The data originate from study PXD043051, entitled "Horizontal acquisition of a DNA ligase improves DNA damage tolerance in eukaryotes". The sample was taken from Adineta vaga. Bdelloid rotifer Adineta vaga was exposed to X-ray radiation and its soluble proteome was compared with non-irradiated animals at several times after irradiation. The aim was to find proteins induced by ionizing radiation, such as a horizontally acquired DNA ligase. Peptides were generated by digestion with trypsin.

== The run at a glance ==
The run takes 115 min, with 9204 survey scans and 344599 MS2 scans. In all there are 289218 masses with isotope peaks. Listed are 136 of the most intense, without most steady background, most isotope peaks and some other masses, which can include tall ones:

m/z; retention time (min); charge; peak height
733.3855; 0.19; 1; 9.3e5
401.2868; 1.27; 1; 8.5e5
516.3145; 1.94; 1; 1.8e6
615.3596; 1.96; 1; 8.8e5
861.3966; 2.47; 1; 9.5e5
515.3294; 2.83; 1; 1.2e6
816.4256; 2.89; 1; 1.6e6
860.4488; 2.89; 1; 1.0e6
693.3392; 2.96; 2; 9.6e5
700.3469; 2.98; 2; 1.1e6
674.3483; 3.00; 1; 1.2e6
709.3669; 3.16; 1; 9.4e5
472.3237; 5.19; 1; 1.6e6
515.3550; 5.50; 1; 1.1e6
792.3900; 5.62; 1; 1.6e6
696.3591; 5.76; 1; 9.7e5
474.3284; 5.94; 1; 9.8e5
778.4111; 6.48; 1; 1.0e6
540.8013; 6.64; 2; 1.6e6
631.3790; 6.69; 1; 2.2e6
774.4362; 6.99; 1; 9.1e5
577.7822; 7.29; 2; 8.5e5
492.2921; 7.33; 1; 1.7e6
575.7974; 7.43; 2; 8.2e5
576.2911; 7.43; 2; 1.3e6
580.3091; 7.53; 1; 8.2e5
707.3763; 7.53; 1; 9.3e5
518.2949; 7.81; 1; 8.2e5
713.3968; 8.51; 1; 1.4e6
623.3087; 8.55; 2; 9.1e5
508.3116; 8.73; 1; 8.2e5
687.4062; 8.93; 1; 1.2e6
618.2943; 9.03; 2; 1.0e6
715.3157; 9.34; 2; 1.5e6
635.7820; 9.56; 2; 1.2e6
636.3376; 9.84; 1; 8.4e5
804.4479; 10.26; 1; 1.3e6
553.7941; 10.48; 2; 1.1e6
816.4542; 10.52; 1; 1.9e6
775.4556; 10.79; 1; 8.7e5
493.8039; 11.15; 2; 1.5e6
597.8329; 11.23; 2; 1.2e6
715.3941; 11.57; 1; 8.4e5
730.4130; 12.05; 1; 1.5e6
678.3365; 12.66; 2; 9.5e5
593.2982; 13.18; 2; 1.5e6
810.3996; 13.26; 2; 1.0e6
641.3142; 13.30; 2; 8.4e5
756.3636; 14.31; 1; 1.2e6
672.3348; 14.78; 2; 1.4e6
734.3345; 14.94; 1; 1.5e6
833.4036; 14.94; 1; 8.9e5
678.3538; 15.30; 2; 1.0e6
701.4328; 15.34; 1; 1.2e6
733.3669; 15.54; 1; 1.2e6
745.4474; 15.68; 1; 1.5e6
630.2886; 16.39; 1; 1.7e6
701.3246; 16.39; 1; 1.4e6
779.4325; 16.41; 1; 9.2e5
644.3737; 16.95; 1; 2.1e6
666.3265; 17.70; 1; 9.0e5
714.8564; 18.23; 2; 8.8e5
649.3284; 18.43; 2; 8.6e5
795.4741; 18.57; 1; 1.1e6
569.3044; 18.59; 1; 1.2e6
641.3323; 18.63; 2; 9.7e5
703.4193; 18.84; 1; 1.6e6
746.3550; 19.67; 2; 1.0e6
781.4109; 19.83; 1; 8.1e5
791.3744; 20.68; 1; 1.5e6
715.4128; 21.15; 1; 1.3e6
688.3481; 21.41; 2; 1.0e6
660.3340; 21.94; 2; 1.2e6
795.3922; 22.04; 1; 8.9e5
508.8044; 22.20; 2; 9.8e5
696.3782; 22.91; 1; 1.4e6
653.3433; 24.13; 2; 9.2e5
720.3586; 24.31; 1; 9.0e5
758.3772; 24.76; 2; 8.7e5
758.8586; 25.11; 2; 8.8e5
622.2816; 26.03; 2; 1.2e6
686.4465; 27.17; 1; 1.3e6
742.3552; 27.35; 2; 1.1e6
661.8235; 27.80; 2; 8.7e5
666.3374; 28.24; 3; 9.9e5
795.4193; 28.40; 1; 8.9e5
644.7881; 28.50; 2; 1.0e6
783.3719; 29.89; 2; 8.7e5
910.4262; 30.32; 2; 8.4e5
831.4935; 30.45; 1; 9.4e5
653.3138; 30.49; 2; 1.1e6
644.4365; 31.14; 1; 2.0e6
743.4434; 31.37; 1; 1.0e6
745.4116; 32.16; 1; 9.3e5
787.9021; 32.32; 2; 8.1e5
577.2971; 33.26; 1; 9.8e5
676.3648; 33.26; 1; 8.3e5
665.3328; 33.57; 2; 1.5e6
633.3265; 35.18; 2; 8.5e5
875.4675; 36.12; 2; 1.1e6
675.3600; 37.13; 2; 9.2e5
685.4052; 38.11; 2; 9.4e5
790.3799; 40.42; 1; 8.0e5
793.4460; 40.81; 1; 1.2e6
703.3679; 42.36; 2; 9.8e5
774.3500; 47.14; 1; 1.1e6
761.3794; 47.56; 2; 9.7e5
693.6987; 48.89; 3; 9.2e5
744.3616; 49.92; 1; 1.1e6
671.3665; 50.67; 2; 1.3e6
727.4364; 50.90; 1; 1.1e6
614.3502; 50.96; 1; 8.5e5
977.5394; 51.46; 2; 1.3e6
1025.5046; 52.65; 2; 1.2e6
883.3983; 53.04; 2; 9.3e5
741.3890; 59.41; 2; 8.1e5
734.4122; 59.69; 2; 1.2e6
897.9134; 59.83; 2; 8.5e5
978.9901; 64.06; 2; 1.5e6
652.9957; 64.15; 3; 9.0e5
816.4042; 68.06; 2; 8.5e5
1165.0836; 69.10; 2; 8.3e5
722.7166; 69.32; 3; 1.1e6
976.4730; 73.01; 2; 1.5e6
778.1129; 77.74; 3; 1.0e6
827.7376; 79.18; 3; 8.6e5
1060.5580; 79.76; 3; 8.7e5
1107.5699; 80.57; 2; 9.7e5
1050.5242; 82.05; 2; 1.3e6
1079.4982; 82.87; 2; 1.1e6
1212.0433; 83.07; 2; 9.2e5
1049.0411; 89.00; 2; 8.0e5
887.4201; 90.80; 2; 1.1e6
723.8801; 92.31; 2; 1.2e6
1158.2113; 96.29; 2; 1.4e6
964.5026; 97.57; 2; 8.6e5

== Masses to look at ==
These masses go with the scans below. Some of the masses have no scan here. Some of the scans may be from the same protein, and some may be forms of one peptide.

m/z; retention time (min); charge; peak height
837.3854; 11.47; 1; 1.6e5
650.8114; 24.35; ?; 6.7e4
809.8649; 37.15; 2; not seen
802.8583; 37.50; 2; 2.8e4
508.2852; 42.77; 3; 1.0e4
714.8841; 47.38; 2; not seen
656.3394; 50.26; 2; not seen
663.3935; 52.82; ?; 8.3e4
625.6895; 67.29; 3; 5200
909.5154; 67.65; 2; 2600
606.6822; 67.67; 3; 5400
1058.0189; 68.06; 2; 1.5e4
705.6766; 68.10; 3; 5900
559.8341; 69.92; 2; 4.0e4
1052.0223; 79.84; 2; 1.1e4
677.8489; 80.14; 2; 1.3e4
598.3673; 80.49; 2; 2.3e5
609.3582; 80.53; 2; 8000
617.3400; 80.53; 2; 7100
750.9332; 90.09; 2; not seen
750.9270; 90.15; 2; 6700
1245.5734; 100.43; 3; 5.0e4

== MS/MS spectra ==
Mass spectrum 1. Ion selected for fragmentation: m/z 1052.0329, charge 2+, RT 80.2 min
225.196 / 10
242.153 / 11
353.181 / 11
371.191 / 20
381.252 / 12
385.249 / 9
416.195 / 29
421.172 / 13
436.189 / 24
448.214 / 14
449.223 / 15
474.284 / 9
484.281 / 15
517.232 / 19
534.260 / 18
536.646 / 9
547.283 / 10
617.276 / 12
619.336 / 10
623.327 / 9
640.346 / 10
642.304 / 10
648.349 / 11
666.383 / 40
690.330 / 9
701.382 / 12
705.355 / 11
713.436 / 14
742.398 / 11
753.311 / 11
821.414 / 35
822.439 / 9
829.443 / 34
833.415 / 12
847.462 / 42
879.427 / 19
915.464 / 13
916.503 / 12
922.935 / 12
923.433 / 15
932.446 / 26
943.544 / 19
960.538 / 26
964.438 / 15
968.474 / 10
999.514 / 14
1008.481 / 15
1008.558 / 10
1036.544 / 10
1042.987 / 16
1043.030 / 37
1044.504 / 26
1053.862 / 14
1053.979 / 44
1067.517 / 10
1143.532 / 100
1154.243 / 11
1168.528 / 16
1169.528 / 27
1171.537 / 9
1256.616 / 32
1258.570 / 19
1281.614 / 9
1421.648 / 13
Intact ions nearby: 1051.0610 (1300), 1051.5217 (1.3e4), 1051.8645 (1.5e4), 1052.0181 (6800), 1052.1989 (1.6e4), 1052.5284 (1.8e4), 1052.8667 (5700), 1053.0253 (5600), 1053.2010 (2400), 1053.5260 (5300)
Proposed sequence: QYEILTVLPPDEDAQPFK
Assignment confidence: 0.40
Could also be: n/a
Protein: Protein-glucosylgalactosylhydroxylysine glucosidase (XAT740_LOCUS31853, A0A815HYL8, Adineta ricciae), if the peptide is right
Assignments:
  421.172 b(3)+
  517.232 b(4)-NH3+
  534.260 b(4)+
  705.355 y(6)+
  829.443 b(7)-H2O+
  847.462 b(7)+
  960.538 b(8)+
  1043.030 precursor-H2O++
  1143.532 y(10)+
  1256.616 y(11)+

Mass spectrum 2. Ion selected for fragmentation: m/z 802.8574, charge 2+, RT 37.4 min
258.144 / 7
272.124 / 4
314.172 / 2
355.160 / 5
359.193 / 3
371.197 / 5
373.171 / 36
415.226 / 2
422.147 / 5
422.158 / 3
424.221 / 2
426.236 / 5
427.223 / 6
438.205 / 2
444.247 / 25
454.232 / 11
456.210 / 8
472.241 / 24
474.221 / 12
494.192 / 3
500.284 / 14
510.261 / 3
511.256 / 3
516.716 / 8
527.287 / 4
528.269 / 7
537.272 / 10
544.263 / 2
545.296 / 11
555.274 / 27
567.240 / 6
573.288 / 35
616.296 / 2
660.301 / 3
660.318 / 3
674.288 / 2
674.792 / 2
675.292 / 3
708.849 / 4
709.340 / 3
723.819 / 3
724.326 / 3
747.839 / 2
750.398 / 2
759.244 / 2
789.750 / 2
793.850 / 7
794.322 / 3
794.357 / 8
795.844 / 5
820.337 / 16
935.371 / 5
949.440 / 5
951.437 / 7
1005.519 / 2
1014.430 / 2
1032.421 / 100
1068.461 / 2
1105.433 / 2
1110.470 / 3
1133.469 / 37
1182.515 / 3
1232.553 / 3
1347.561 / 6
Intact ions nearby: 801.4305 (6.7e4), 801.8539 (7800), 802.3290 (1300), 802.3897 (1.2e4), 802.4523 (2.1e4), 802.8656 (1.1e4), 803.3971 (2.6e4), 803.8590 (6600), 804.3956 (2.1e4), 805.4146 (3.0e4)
Proposed sequence: TGVDVTPDC(cam)C(cam)PEVR
Assignment confidence: 0.99
Could also be: n/a
Protein: Protein-glucosylgalactosylhydroxylysine glucosidase (XAT740_LOCUS31853, A0A815HYL8, Adineta ricciae)
Assignments:
  258.144 b(3)+
  272.124 internal GVD
  314.172 internal VDV
  355.160 b(4)-H2O+
  373.171 b(4)+
  444.247 a(5)+
  454.232 b(5)-H2O+
  472.241 b(5)+
  500.284 y(4)+
  516.716 y(8)++
  545.296 a(6)+
  555.274 b(6)-H2O+
  567.240 y(9)++
  573.288 b(6)+
  660.318 y(5)+
  674.288 y(11)++
  674.792 y(11)++ isotope
  675.292 y(11)++ 2nd isotope
  723.819 y(12)++
  724.326 y(12)++ isotope
  759.244 internal PDC(cam)C(cam)PE
  793.850 precursor-H2O++
  794.357 precursor-H2O++ isotope
  820.337 y(6)+
  935.371 y(7)+
  1032.421 y(8)+
  1105.433 b(10)+
  1133.469 y(9)+
  1232.553 y(10)+
  1347.561 y(11)+

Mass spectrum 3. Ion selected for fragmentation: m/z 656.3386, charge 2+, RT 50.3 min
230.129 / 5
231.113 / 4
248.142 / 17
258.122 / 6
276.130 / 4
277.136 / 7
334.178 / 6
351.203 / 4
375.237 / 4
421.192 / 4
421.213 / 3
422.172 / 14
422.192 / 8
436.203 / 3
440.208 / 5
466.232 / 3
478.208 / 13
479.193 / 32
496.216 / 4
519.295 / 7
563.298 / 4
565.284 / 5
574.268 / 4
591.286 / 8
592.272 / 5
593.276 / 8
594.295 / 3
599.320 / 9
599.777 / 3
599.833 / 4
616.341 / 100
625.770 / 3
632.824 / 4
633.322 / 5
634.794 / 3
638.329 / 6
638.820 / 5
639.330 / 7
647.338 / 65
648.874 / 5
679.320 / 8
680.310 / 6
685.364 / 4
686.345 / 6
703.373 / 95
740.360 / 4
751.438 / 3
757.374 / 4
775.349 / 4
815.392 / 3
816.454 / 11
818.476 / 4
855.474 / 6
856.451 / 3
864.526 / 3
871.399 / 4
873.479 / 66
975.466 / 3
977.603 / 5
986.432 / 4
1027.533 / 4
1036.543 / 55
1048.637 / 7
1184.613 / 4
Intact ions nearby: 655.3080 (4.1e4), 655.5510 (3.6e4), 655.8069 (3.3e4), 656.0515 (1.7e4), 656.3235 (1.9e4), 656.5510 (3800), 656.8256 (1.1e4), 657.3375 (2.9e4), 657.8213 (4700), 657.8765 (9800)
Proposed sequence: QFYGLSPGSLSR
Assignment confidence: 0.99
Could also be: n/a
Protein: Protein-glucosylgalactosylhydroxylysine glucosidase (XAT740_LOCUS31853, A0A815HYL8, Adineta ricciae)
Assignments:
  248.142 a(2)+
  258.122 b(2)-H2O+
  276.130 b(2)+
  334.178 internal YGL
  375.237 y(3)+
  421.192 b(3)-H2O+
  422.172 b(3)-NH3+
  478.208 b(4)-H2O+
  479.193 b(4)-NH3+
  496.216 b(4)+
  519.295 y(5)+
  591.286 b(5)-H2O+
  592.272 b(5)-NH3+
  599.320 y(6)-NH3+
  616.341 y(6)+
  647.338 precursor-H2O++
  679.320 b(6)-NH3+
  685.364 y(7)-H2O+
  686.345 y(7)-NH3+
  703.373 y(7)+
  816.454 y(8)+
  855.474 y(9)-H2O+
  856.451 y(9)-NH3+
  873.479 y(9)+
  1036.543 y(10)+

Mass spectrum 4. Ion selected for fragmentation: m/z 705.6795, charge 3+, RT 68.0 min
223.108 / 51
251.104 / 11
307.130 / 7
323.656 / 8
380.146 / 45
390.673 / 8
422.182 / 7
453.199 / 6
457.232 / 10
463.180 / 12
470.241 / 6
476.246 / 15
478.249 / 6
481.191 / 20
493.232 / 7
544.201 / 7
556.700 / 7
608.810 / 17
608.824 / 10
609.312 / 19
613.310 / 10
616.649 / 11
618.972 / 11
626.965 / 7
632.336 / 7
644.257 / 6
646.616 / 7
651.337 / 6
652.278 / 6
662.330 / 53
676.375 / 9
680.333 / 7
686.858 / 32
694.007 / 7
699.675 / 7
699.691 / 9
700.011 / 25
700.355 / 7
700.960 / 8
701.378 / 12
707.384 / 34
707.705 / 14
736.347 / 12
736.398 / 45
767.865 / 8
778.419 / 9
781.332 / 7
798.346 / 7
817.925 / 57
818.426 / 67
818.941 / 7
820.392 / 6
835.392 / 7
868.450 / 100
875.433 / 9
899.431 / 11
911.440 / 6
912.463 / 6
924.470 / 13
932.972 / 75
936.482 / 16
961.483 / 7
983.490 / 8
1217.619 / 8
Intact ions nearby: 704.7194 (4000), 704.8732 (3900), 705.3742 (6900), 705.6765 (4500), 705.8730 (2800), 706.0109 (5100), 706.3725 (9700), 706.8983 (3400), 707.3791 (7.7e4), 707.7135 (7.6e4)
Proposed sequence: SYETYVRPPFNVWTEAR
Assignment confidence: 0.99
Could also be: n/a
Protein: Protein-glucosylgalactosylhydroxylysine glucosidase (XAT740_LOCUS31853, A0A815HYL8, Adineta ricciae)
Assignments:
  223.108 a(2)+
  251.104 b(2)+
  380.146 b(3)+
  453.199 a(4)+
  463.180 b(4)-H2O+
  476.246 y(4)+
  481.191 b(4)+
  493.232 internal ETYV
  608.810 y(10)++
  609.312 y(10)++ isotope
  644.257 b(5)+
  662.330 y(5)+
  686.858 y(11)++
  699.675 precursor-H2O+++
  700.011 precursor-NH3+++
  736.398 y(12)++
  817.925 y(13)++
  818.426 y(13)++ isotope
  820.392 b(13)++
  868.450 y(14)++
  875.433 y(7)+
  899.431 b(7)+
  924.470 y(15)-NH3++
  932.972 y(15)++

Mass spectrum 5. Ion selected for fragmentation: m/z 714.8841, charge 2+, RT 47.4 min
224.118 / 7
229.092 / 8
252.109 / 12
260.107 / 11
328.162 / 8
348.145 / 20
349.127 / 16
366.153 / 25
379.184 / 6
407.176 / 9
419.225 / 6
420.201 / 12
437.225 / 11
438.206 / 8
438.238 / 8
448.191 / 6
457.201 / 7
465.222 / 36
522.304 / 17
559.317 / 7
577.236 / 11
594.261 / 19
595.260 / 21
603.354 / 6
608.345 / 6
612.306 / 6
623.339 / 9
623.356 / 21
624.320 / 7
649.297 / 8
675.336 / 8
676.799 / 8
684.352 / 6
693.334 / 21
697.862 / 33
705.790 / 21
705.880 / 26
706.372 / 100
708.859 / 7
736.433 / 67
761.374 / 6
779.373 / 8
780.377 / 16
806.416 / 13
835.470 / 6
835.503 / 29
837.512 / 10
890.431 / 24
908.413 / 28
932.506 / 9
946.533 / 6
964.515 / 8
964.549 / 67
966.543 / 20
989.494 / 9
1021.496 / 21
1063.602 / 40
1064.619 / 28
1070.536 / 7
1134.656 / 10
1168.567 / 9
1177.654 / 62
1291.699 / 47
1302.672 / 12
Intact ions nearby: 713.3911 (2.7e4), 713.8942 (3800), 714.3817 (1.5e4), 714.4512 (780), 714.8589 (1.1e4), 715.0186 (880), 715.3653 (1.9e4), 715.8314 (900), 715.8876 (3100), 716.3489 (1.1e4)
Proposed sequence: HELNQLATYALR
Assignment confidence: 0.35
Could also be: HELNQALTYALR - 0.10
The order of two neighbouring residues is in doubt.
Protein: TIR domain-containing protein (JYZ213_LOCUS16958, A0A814I596, Adineta steineri), if the peptide is right
Assignments, taking the likeliest candidate:
  522.304 y(4)+
  623.356 y(5)+
  705.880 precursor-H2O++
  706.372 precursor-NH3++
  806.416 b(7)+
  890.431 b(8)-NH3+
  1070.536 b(9)+
  1291.699 y(11)+
Likely co-fragmented peptide: GMAFIETC(cam)VANSK/2 at m/z 714.34, with b(3)+ 260.107, b(4)+ 407.176, y(4)+ 419.225, y(7)+ 779.373, y(8)+ 908.413, y(9)+ 1021.496, y(10)+ 1168.567

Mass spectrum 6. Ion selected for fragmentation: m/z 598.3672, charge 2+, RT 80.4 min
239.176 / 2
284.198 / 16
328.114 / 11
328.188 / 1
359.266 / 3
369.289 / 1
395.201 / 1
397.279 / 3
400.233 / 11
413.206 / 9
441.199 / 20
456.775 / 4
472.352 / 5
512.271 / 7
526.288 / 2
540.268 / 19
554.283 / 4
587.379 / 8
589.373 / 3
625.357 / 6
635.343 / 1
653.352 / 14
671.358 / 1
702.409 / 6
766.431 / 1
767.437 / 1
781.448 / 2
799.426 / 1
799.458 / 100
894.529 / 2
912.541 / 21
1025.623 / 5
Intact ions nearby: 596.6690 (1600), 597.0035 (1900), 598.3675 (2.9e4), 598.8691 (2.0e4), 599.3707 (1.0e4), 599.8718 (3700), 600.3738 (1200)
Proposed sequence: GLLLPDDLVLK
Assignment confidence: 0.99
Could also be: n/a
Protein: GTP:AMP phosphotransferase, mitochondrial (IZO911_LOCUS15618, A0A814FEQ1, Adineta steineri)
Assignments:
  284.198 b(3)+
  328.114 internal PDD
  328.188 internal DLV
  359.266 y(3)+
  369.289 a(4)+
  397.279 b(4)+
  400.233 y(7)++
  441.199 internal LPDD
  456.775 y(8)++
  472.352 y(4)+
  540.268 internal PDDLV
  587.379 y(5)+
  653.352 internal PDDLVL
  702.409 y(6)+
  781.448 y(7)-H2O+
  799.458 y(7)+
  894.529 y(8)-H2O+
  912.541 y(8)+
  1025.623 y(9)+

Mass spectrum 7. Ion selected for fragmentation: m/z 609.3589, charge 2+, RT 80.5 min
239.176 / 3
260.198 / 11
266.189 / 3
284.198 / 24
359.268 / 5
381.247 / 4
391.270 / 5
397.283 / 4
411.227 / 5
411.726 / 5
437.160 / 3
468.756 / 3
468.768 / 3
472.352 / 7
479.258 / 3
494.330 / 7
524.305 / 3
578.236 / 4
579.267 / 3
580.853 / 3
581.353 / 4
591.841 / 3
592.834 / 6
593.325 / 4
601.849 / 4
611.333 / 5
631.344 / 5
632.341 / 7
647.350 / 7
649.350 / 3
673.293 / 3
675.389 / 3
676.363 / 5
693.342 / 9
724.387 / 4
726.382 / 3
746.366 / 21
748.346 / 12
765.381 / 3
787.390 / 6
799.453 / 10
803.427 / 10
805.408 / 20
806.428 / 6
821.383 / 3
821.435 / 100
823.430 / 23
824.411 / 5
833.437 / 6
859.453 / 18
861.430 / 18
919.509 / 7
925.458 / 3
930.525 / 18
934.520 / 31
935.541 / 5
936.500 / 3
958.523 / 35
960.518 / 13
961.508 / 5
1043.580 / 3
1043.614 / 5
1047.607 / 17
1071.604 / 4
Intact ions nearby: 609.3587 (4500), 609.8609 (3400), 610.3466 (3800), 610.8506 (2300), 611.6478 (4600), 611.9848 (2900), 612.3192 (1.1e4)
Relative to scan 6, the neutral mass is about 21.98 Da heavier. The peaks in common include scan 6's b(3)+, b(4)+, y(3)+ and y(4)+. Shifted by that mass, divided by the ion's charge: scan 6's y(6)+ to 724.387, y(7)+ to 821.435, y(7)++ to 411.227, y(8)+ to 934.520, y(9)+ to 1047.607.
Proposed sequence: GLLLPDDLVLK with a sodium ion in place of a proton (+21.982 Da); the site is not settled
Assignment confidence: 0.90
Could also be: n/a
Protein: GTP:AMP phosphotransferase, mitochondrial (IZO911_LOCUS15618, A0A814FEQ1, Adineta steineri)
Assignments:
  260.198 y(2)+
  266.189 b(3)-H2O+
  284.198 b(3)+
  359.268 y(3)+
  397.283 b(4)+
  411.227 y(7)++
  472.352 y(4)+
  494.330 b(5)+
  524.305 y(9)++
  580.853 y(10)++
  581.353 y(10)++ isotope
  631.344 b(6)+
  724.387 y(6)+
  746.366 b(7)+
  803.427 y(7)-H2O+
  821.435 y(7)+
  859.453 b(8)+
  930.525 a(9)+
  934.520 y(8)+
  958.523 b(9)+
  1043.614 a(10)+
  1047.607 y(9)+
  1071.604 b(10)+

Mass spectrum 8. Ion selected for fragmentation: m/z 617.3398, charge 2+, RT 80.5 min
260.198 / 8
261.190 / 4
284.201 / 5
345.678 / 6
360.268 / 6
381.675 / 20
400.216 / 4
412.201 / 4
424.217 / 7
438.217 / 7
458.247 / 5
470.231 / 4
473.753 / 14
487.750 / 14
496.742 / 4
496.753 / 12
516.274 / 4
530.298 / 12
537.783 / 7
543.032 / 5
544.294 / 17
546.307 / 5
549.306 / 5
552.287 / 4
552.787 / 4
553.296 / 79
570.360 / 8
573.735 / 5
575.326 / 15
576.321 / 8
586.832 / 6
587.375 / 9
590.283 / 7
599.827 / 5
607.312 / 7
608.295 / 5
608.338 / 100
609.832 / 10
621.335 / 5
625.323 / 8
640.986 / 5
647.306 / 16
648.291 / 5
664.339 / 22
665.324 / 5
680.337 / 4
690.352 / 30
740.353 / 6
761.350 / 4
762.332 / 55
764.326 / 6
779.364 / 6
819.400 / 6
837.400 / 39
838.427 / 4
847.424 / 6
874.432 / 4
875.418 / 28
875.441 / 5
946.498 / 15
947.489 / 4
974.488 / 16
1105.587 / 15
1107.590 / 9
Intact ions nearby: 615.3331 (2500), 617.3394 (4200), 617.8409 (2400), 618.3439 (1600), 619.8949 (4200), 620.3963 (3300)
Against scan 6, the neutral mass is about 37.95 Da heavier. Shared peaks include that scan's b(3)+ and y(5)+. Shifted by that mass: that scan's y(6)+ to 740.353, y(7)+ to 837.400.
Proposed sequence: GLLLPDDLVLK plus a calcium ion in place of two protons (+37.947 Da), site not determined
Assignment confidence: 0.90
Could also be: n/a
Protein: GTP:AMP phosphotransferase, mitochondrial (IZO911_LOCUS15618, A0A814FEQ1, Adineta steineri)
Assignments:
  260.198 y(2)+
  284.201 b(3)+
  587.375 y(5)+
  608.338 precursor-H2O++
  647.306 b(6)+
  740.353 y(6)+
  762.332 b(7)+
  819.400 y(7)-H2O+
  837.400 y(7)+
  847.424 a(8)+
  875.418 b(8)+
  974.488 b(9)+

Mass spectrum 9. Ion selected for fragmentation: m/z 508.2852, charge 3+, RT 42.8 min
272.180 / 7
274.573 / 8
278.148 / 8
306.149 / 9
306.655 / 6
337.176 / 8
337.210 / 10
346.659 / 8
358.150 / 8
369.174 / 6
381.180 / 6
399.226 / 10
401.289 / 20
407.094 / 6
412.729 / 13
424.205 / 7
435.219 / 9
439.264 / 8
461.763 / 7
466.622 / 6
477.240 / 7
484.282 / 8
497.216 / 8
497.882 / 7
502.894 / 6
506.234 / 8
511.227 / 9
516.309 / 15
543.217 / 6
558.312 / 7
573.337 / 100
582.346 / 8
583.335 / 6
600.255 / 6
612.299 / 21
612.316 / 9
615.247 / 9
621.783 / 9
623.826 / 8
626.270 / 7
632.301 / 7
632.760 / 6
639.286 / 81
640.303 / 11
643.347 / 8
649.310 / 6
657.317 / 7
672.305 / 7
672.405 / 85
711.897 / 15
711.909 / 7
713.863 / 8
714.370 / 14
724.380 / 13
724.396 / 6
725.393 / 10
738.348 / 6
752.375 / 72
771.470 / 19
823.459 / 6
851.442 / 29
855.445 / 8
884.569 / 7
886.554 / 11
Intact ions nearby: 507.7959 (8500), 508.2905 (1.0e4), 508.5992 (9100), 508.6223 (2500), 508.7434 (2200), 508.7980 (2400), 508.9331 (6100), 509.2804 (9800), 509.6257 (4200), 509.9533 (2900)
Proposed sequence: TYGT(-h2o)PHIVVGDLLR
Assignment confidence: 0.20
Could also be: T(-h2o)YGTPHIVVGDLLR - 0.20
Positional isomers that this scan does not fully resolve.
Protein: GTP:AMP phosphotransferase, mitochondrial (IZO911_LOCUS15618, A0A814FEQ1, Adineta steineri), if the peptide is right
Assignments, taking the likeliest candidate:
  399.226 internal GDLL
  401.289 y(3)+
  516.309 y(4)+
  573.337 y(5)+
  639.286 b(6)+
  672.405 y(6)+
  724.380 a(7)+
  752.375 b(7)+
  771.470 y(7)+
  851.442 b(8)+
  884.569 y(8)+

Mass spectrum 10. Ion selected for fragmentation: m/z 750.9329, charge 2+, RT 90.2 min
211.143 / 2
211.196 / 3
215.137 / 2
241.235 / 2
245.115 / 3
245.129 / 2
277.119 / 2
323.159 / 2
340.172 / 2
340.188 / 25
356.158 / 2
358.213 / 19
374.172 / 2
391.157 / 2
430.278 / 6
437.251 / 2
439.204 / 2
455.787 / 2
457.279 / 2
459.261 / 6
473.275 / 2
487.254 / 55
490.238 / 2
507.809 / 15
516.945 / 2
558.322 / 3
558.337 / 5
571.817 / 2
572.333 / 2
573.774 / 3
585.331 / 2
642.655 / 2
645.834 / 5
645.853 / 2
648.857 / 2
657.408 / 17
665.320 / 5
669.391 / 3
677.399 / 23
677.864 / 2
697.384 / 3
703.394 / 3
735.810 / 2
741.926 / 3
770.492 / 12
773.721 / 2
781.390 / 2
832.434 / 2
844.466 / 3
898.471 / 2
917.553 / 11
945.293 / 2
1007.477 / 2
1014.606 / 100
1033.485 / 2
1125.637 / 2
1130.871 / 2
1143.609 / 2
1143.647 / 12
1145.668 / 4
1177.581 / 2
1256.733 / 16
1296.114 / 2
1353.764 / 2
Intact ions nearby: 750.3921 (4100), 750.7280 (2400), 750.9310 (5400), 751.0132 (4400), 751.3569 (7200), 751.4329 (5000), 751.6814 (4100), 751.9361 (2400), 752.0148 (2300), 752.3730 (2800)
Proposed sequence: FPLEPFLVQAIAR
Assignment confidence: 0.99
Could also be: n/a
Protein: Tetratricopeptide repeat protein 8 (EDS130_LOCUS7353, A0A814YWT2, Adineta ricciae)
Assignments:
  211.143 internal PL
  245.129 b(2)+
  340.188 internal PLE
  356.158 internal EPF-H2O
  358.213 b(3)+
  374.172 internal EPF
  430.278 y(4)+
  457.279 internal PFLV
  459.261 a(4)+
  487.254 b(4)+
  507.809 y(9)++
  558.337 y(5)+
  572.333 y(10)++
  657.408 y(6)+
  677.399 y(12)++
  741.926 precursor-H2O++
  770.492 y(7)+
  844.466 b(7)+
  917.553 y(8)+
  1014.606 y(9)+
  1125.637 y(10)-H2O+
  1143.647 y(10)+
  1256.733 y(11)+
  1353.764 y(12)+

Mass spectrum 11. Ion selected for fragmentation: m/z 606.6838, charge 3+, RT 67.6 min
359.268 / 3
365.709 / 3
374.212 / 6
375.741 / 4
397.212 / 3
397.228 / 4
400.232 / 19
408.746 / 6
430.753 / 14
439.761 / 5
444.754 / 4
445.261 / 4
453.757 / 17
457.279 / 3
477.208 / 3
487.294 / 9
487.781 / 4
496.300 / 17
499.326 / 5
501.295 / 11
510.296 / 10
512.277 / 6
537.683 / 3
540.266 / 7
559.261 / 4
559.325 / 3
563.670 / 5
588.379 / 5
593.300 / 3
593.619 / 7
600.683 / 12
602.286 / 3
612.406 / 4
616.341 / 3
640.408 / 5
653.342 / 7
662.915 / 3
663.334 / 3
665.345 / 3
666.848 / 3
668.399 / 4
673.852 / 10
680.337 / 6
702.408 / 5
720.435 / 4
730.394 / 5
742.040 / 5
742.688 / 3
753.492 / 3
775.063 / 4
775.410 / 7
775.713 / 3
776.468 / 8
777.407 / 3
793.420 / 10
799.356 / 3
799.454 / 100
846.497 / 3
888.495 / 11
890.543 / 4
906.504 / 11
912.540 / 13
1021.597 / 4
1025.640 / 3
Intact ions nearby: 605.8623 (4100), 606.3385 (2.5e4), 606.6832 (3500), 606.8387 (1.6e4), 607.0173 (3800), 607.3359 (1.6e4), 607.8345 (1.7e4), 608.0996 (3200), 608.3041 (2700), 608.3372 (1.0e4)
Against scan 6, the neutral mass is about 622.31 Da heavier. Recurring here: that scan's y(3)+, y(6)+, y(7)+, y(7)++, y(8)+ and y(9)+. Shifted by that mass: that scan's b(3)+ to 906.504 (b(8)+ here).
Proposed sequence: EHIDKGLLLPDDLVLK
Assignment confidence: 0.99
Could also be: n/a
Protein: GTP:AMP phosphotransferase, mitochondrial (IZO911_LOCUS15618, A0A814FEQ1, Adineta steineri)
Assignments:
  359.268 y(3)+
  397.212 b(7)++
  400.232 y(7)++
  444.754 b(8)-H2O++
  453.757 b(8)++
  477.208 b(4)-H2O+
  501.295 b(9)-H2O++
  510.296 b(9)++
  540.266 internal PDDLV
  563.670 y(15)+++
  600.683 precursor-H2O+++
  616.341 b(11)++
  665.345 b(12)-NH3++
  673.852 b(12)++
  680.337 b(6)+
  702.408 y(6)+
  730.394 b(13)++
  775.410 b(7)-H2O+
  776.468 y(14)++
  793.420 b(7)+
  799.454 y(7)+
  888.495 b(8)-H2O+
  906.504 b(8)+
  912.540 y(8)+
  1025.640 y(9)+

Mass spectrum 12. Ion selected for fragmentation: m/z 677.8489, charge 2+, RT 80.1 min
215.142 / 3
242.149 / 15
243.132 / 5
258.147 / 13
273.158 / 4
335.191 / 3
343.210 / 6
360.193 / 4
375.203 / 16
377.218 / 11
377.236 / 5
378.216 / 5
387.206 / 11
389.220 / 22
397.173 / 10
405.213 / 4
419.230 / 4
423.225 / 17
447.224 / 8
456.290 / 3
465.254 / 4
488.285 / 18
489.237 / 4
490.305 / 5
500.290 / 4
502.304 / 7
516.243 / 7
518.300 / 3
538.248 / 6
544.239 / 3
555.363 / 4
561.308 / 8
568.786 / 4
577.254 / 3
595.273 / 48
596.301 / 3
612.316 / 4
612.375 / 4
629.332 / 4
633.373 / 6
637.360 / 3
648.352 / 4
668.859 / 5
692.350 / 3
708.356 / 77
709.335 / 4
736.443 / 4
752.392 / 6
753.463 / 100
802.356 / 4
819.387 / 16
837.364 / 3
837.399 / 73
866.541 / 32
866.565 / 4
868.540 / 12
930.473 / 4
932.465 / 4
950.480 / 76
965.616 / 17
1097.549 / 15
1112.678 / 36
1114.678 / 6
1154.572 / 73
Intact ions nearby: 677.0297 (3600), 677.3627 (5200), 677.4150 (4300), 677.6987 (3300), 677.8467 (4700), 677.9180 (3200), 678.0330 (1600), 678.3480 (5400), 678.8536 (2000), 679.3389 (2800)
Proposed sequence: SIGFLELGDFEK
Assignment confidence: 0.99
Could also be: n/a
Protein: Protein-glucosylgalactosylhydroxylysine glucosidase (XAT740_LOCUS31853, A0A815HYL8, Adineta ricciae)
Assignments:
  243.132 internal LE
  258.147 b(3)+
  377.218 a(4)+
  387.206 b(4)-H2O+
  405.213 b(4)+
  423.225 y(3)+
  447.224 internal GFLE
  490.305 a(5)+
  500.290 b(5)-H2O+
  518.300 b(5)+
  538.248 y(4)+
  568.786 y(10)-H2O++
  577.254 y(5)-H2O+
  595.273 y(5)+
  629.332 b(6)-H2O+
  708.356 y(6)+
  819.387 y(7)-H2O+
  837.399 y(7)+
  932.465 b(9)+
  950.480 y(8)+
  1097.549 y(9)+
  1154.572 y(10)+

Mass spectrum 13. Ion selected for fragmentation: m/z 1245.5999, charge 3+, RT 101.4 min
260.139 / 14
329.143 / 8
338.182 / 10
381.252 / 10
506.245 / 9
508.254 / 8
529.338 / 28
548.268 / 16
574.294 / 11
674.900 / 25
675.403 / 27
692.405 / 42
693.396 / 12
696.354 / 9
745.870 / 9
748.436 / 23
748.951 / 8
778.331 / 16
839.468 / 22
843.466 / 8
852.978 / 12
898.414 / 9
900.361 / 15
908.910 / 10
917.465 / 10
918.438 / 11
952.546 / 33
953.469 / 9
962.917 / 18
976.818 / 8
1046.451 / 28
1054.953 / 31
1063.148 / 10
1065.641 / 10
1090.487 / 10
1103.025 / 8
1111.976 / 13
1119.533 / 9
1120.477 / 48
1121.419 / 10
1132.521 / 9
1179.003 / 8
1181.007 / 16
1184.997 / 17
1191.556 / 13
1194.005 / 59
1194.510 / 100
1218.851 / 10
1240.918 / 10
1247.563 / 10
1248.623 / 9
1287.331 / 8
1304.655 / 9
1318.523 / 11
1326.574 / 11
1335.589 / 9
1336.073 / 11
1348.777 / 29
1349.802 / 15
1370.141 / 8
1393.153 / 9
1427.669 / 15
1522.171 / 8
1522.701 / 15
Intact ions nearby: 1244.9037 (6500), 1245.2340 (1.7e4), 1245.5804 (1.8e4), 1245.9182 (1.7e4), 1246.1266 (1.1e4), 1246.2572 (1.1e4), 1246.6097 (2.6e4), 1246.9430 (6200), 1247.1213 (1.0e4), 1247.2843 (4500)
Proposed sequence: GGLLGEDYGGHSFWDTETWMFPSVLIFYPTLAK
Assignment confidence: 0.90
Could also be: n/a
Protein: Protein-glucosylgalactosylhydroxylysine glucosidase (XAT740_LOCUS31853, A0A815HYL8, Adineta ricciae)
Assignments:
  529.338 y(5)+
  674.900 y(12)++
  675.403 y(12)++ isotope
  692.405 y(6)+
  748.436 y(13)++
  839.468 y(7)+
  952.546 y(8)+
  1054.953 b(19)++
  1065.641 y(9)+
  1120.477 b(20)++
  1184.997 b(21)-H2O++
  1194.005 b(21)++
  1194.510 b(21)++ isotope
  1326.574 b(24)-H2O++
  1335.589 b(24)++
  1348.777 y(12)+

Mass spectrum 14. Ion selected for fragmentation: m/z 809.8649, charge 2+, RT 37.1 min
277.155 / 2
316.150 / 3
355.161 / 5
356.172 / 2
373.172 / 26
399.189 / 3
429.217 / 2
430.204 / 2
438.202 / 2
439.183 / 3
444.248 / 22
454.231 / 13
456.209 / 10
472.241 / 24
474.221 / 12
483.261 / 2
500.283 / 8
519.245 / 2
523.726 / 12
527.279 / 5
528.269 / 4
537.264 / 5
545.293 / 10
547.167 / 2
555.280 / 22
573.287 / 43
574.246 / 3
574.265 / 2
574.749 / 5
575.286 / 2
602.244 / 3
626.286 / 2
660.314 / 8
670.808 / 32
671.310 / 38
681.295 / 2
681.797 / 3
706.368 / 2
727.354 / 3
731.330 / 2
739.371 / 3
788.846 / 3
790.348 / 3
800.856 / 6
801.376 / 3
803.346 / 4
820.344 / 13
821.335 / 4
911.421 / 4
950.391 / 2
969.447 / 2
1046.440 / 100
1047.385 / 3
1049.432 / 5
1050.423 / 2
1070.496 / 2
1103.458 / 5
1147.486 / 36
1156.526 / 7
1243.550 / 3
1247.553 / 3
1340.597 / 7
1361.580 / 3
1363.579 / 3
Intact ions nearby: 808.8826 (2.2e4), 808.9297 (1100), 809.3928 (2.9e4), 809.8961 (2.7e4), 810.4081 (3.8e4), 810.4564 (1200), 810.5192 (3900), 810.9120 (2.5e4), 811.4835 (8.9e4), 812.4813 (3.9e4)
Proposed sequence: no reliable match

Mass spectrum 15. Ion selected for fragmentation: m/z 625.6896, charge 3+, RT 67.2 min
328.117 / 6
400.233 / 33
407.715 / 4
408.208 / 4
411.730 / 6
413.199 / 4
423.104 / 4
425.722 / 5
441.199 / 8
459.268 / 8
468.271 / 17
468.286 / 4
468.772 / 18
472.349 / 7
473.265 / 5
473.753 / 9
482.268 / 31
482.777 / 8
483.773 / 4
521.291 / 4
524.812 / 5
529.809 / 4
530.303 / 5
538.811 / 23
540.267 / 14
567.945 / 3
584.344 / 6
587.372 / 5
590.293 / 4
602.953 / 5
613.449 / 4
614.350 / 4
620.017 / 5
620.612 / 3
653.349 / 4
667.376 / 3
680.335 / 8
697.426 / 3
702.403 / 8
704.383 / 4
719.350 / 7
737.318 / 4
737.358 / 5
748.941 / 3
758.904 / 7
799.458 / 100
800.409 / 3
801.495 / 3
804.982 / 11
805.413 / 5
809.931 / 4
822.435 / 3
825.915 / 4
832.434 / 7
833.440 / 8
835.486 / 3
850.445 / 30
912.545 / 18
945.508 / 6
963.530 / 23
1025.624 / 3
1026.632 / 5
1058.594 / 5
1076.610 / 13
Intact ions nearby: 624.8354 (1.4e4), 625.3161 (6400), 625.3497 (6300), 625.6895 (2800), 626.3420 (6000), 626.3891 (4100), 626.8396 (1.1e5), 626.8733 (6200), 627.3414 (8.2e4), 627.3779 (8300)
Compared with scan 11, this peptide measures about 57.02 Da heavier. Recurring here: scan 11's y(6)+, y(7)+, y(7)++, y(8)+ and y(9)+. Shifted by that mass, divided by the ion's charge: scan 11's b(6)+ to 737.358, b(7)+ to 850.445, b(7)++ to 425.722, b(8)+ to 963.530, b(8)++ to 482.268.
Proposed sequence: EHIDK(cam)GLLLPDDLVLK
Assignment confidence: 0.65
Could also be: n/a
Protein: GTP:AMP phosphotransferase, mitochondrial (IZO911_LOCUS15618, A0A814FEQ1, Adineta steineri), if the peptide is right
Assignments:
  328.117 internal PDD
  400.233 y(7)++
  425.722 b(7)++
  441.199 internal LPDD
  472.349 y(4)+
  473.265 b(8)-H2O++
  473.753 b(8)-NH3++
  482.268 b(8)++
  529.809 b(9)-H2O++
  538.811 b(9)++
  540.267 internal PDDLV
  587.372 y(5)+
  620.017 precursor-NH3+++
  653.349 internal PDDLVL
  680.335 b(5)+
  702.403 y(6)+
  719.350 b(6)-H2O+
  737.358 b(6)+
  758.904 b(13)++
  799.458 y(7)+
  804.982 y(14)++
  832.434 b(7)-H2O+
  850.445 b(7)+
  912.545 y(8)+
  945.508 b(8)-H2O+
  963.530 b(8)+
  1025.624 y(9)+
  1058.594 b(9)-H2O+
  1076.610 b(9)+

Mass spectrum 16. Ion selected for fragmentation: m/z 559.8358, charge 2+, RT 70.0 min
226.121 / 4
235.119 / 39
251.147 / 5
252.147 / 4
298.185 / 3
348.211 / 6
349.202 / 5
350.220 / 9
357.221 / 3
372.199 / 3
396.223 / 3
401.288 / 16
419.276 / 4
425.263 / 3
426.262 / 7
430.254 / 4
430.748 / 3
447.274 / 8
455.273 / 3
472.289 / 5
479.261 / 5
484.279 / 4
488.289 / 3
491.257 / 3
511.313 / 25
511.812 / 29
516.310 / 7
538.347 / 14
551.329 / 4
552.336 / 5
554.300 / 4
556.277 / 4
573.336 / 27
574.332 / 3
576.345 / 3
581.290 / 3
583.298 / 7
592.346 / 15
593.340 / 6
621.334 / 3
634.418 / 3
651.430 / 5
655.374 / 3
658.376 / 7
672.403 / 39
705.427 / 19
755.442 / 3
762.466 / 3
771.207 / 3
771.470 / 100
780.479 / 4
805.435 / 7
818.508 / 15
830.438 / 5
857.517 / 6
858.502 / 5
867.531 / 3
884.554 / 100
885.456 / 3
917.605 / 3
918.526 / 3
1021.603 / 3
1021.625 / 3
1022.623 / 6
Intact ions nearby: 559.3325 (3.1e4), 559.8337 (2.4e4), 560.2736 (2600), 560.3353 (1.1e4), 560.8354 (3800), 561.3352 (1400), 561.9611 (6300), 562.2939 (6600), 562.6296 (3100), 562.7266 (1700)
Proposed sequence: PHIVVGDLLR
Assignment confidence: 0.99
Could also be: n/a
Protein: GTP:AMP phosphotransferase, mitochondrial (IZO911_LOCUS15618, A0A814FEQ1, Adineta steineri)
Assignments:
  235.119 b(2)+
  350.220 internal HIV
  401.288 y(3)+
  419.276 a(4)+
  447.274 b(4)+
  511.313 y(9)++
  511.812 y(9)++ isotope
  516.310 y(4)+
  551.329 precursor-NH3++
  573.336 y(5)+
  655.374 y(6)-NH3+
  672.403 y(6)+
  771.470 y(7)+
  867.531 y(8)-NH3+
  884.554 y(8)+
  1021.625 y(9)+

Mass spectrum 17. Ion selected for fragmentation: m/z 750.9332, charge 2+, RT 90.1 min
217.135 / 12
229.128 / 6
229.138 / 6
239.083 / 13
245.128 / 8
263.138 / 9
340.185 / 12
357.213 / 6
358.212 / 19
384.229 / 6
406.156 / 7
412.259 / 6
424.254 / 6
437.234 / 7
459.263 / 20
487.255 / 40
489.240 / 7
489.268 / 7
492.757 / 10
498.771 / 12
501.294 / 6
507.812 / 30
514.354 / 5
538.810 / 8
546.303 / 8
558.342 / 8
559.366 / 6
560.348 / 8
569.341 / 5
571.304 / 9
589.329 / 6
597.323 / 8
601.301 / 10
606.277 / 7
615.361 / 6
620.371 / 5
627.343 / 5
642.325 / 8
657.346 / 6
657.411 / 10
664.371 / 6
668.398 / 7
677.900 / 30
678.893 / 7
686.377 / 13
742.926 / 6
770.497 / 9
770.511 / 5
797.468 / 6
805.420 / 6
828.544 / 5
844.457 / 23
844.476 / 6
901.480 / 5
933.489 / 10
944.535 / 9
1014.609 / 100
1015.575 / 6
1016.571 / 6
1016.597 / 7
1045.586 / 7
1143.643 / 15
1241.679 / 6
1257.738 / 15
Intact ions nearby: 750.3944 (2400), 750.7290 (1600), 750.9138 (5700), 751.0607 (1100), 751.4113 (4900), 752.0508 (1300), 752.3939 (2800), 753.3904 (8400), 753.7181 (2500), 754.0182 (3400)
Same precursor as scan 10 and at about the same time. The peaks in common include scan 10's b(4)+, b(7)+, y(5)+, y(6)+, y(7)+, y(9)+, y(9)++ and y(10)+.
Proposed sequence: FPLEPFLVQAIAR
Assignment confidence: 0.98
Could also be: n/a
Protein: Tetratricopeptide repeat protein 8 (EDS130_LOCUS7353, A0A814YWT2, Adineta ricciae)
Assignments:
  217.135 a(2)+
  229.128 y(2)-NH3+
  245.128 b(2)+
  340.185 internal PLE
  358.212 b(3)+
  412.259 internal LVQA
  459.263 a(4)+
  487.255 b(4)+
  507.812 y(9)++
  558.342 y(5)+
  620.371 y(11)-NH3++
  657.411 y(6)+
  668.398 y(12)-H2O++
  770.497 y(7)+
  844.457 b(7)+
  1014.609 y(9)+
  1143.643 y(10)+

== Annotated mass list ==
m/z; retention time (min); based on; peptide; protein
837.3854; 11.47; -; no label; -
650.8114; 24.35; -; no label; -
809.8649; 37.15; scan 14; no label; -
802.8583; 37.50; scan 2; TGVDVTPDC(cam)C(cam)PEVR; Protein-glucosylgalactosylhydroxylysine glucosidase (A0A815HYL8)
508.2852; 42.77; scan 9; TYGT(-h2o)PHIVVGDLLR (only a guess); GTP:AMP phosphotransferase, mitochondrial (A0A814FEQ1), if the peptide is right
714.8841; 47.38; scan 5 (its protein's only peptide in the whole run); HELNQLATYALR (only a guess); TIR domain-containing protein (A0A814I596), if the peptide is right (rests on one peptide)
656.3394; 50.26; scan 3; QFYGLSPGSLSR; Protein-glucosylgalactosylhydroxylysine glucosidase (A0A815HYL8)
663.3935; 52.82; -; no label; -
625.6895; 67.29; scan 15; EHIDK(cam)GLLLPDDLVLK (uncertain); GTP:AMP phosphotransferase, mitochondrial (A0A814FEQ1), if the peptide is right
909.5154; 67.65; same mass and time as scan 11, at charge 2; EHIDKGLLLPDDLVLK; GTP:AMP phosphotransferase, mitochondrial (A0A814FEQ1)
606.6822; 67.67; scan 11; EHIDKGLLLPDDLVLK; GTP:AMP phosphotransferase, mitochondrial (A0A814FEQ1)
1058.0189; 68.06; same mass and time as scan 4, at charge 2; SYETYVRPPFNVWTEAR; Protein-glucosylgalactosylhydroxylysine glucosidase (A0A815HYL8)
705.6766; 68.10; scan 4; SYETYVRPPFNVWTEAR; Protein-glucosylgalactosylhydroxylysine glucosidase (A0A815HYL8)
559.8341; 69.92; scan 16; PHIVVGDLLR; GTP:AMP phosphotransferase, mitochondrial (A0A814FEQ1)
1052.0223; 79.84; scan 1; QYEILTVLPPDEDAQPFK (only a guess); Protein-glucosylgalactosylhydroxylysine glucosidase (A0A815HYL8), if the peptide is right
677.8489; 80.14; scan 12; SIGFLELGDFEK; Protein-glucosylgalactosylhydroxylysine glucosidase (A0A815HYL8)
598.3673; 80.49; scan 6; GLLLPDDLVLK; GTP:AMP phosphotransferase, mitochondrial (A0A814FEQ1)
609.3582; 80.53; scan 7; GLLLPDDLVLK, carrying a sodium ion in place of a proton (+21.982 Da) at an undetermined site; GTP:AMP phosphotransferase, mitochondrial (A0A814FEQ1)
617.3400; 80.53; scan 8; GLLLPDDLVLK with a calcium ion in place of two protons (+37.947 Da) (unlocalised); GTP:AMP phosphotransferase, mitochondrial (A0A814FEQ1)
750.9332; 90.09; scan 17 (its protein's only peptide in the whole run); FPLEPFLVQAIAR; Tetratricopeptide repeat protein 8 (A0A814YWT2) (rests on one peptide)
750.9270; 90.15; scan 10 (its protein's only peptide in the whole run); FPLEPFLVQAIAR; Tetratricopeptide repeat protein 8 (A0A814YWT2) (rests on one peptide)
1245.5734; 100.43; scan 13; GGLLGEDYGGHSFWDTETWMFPSVLIFYPTLAK; Protein-glucosylgalactosylhydroxylysine glucosidase (A0A815HYL8)

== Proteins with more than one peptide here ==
- Scans 2, 3, 4, 12 and 13: 5 peptides of Protein-glucosylgalactosylhydroxylysine glucosidase (XAT740_LOCUS31853, A0A815HYL8, Adineta ricciae). These scans cover residues 299-343, 377-390, 570-581 and 589-605 of its 724 residues. Scan 1 may belong here too.
- Scans 6, 7, 8, 11 and 16: 3 peptides of GTP:AMP phosphotransferase, mitochondrial (IZO911_LOCUS15618, A0A814FEQ1, Adineta steineri). These scans cover residues 33-42 and 57-72 of its 225 residues. Scans 9 and 15 may belong here too.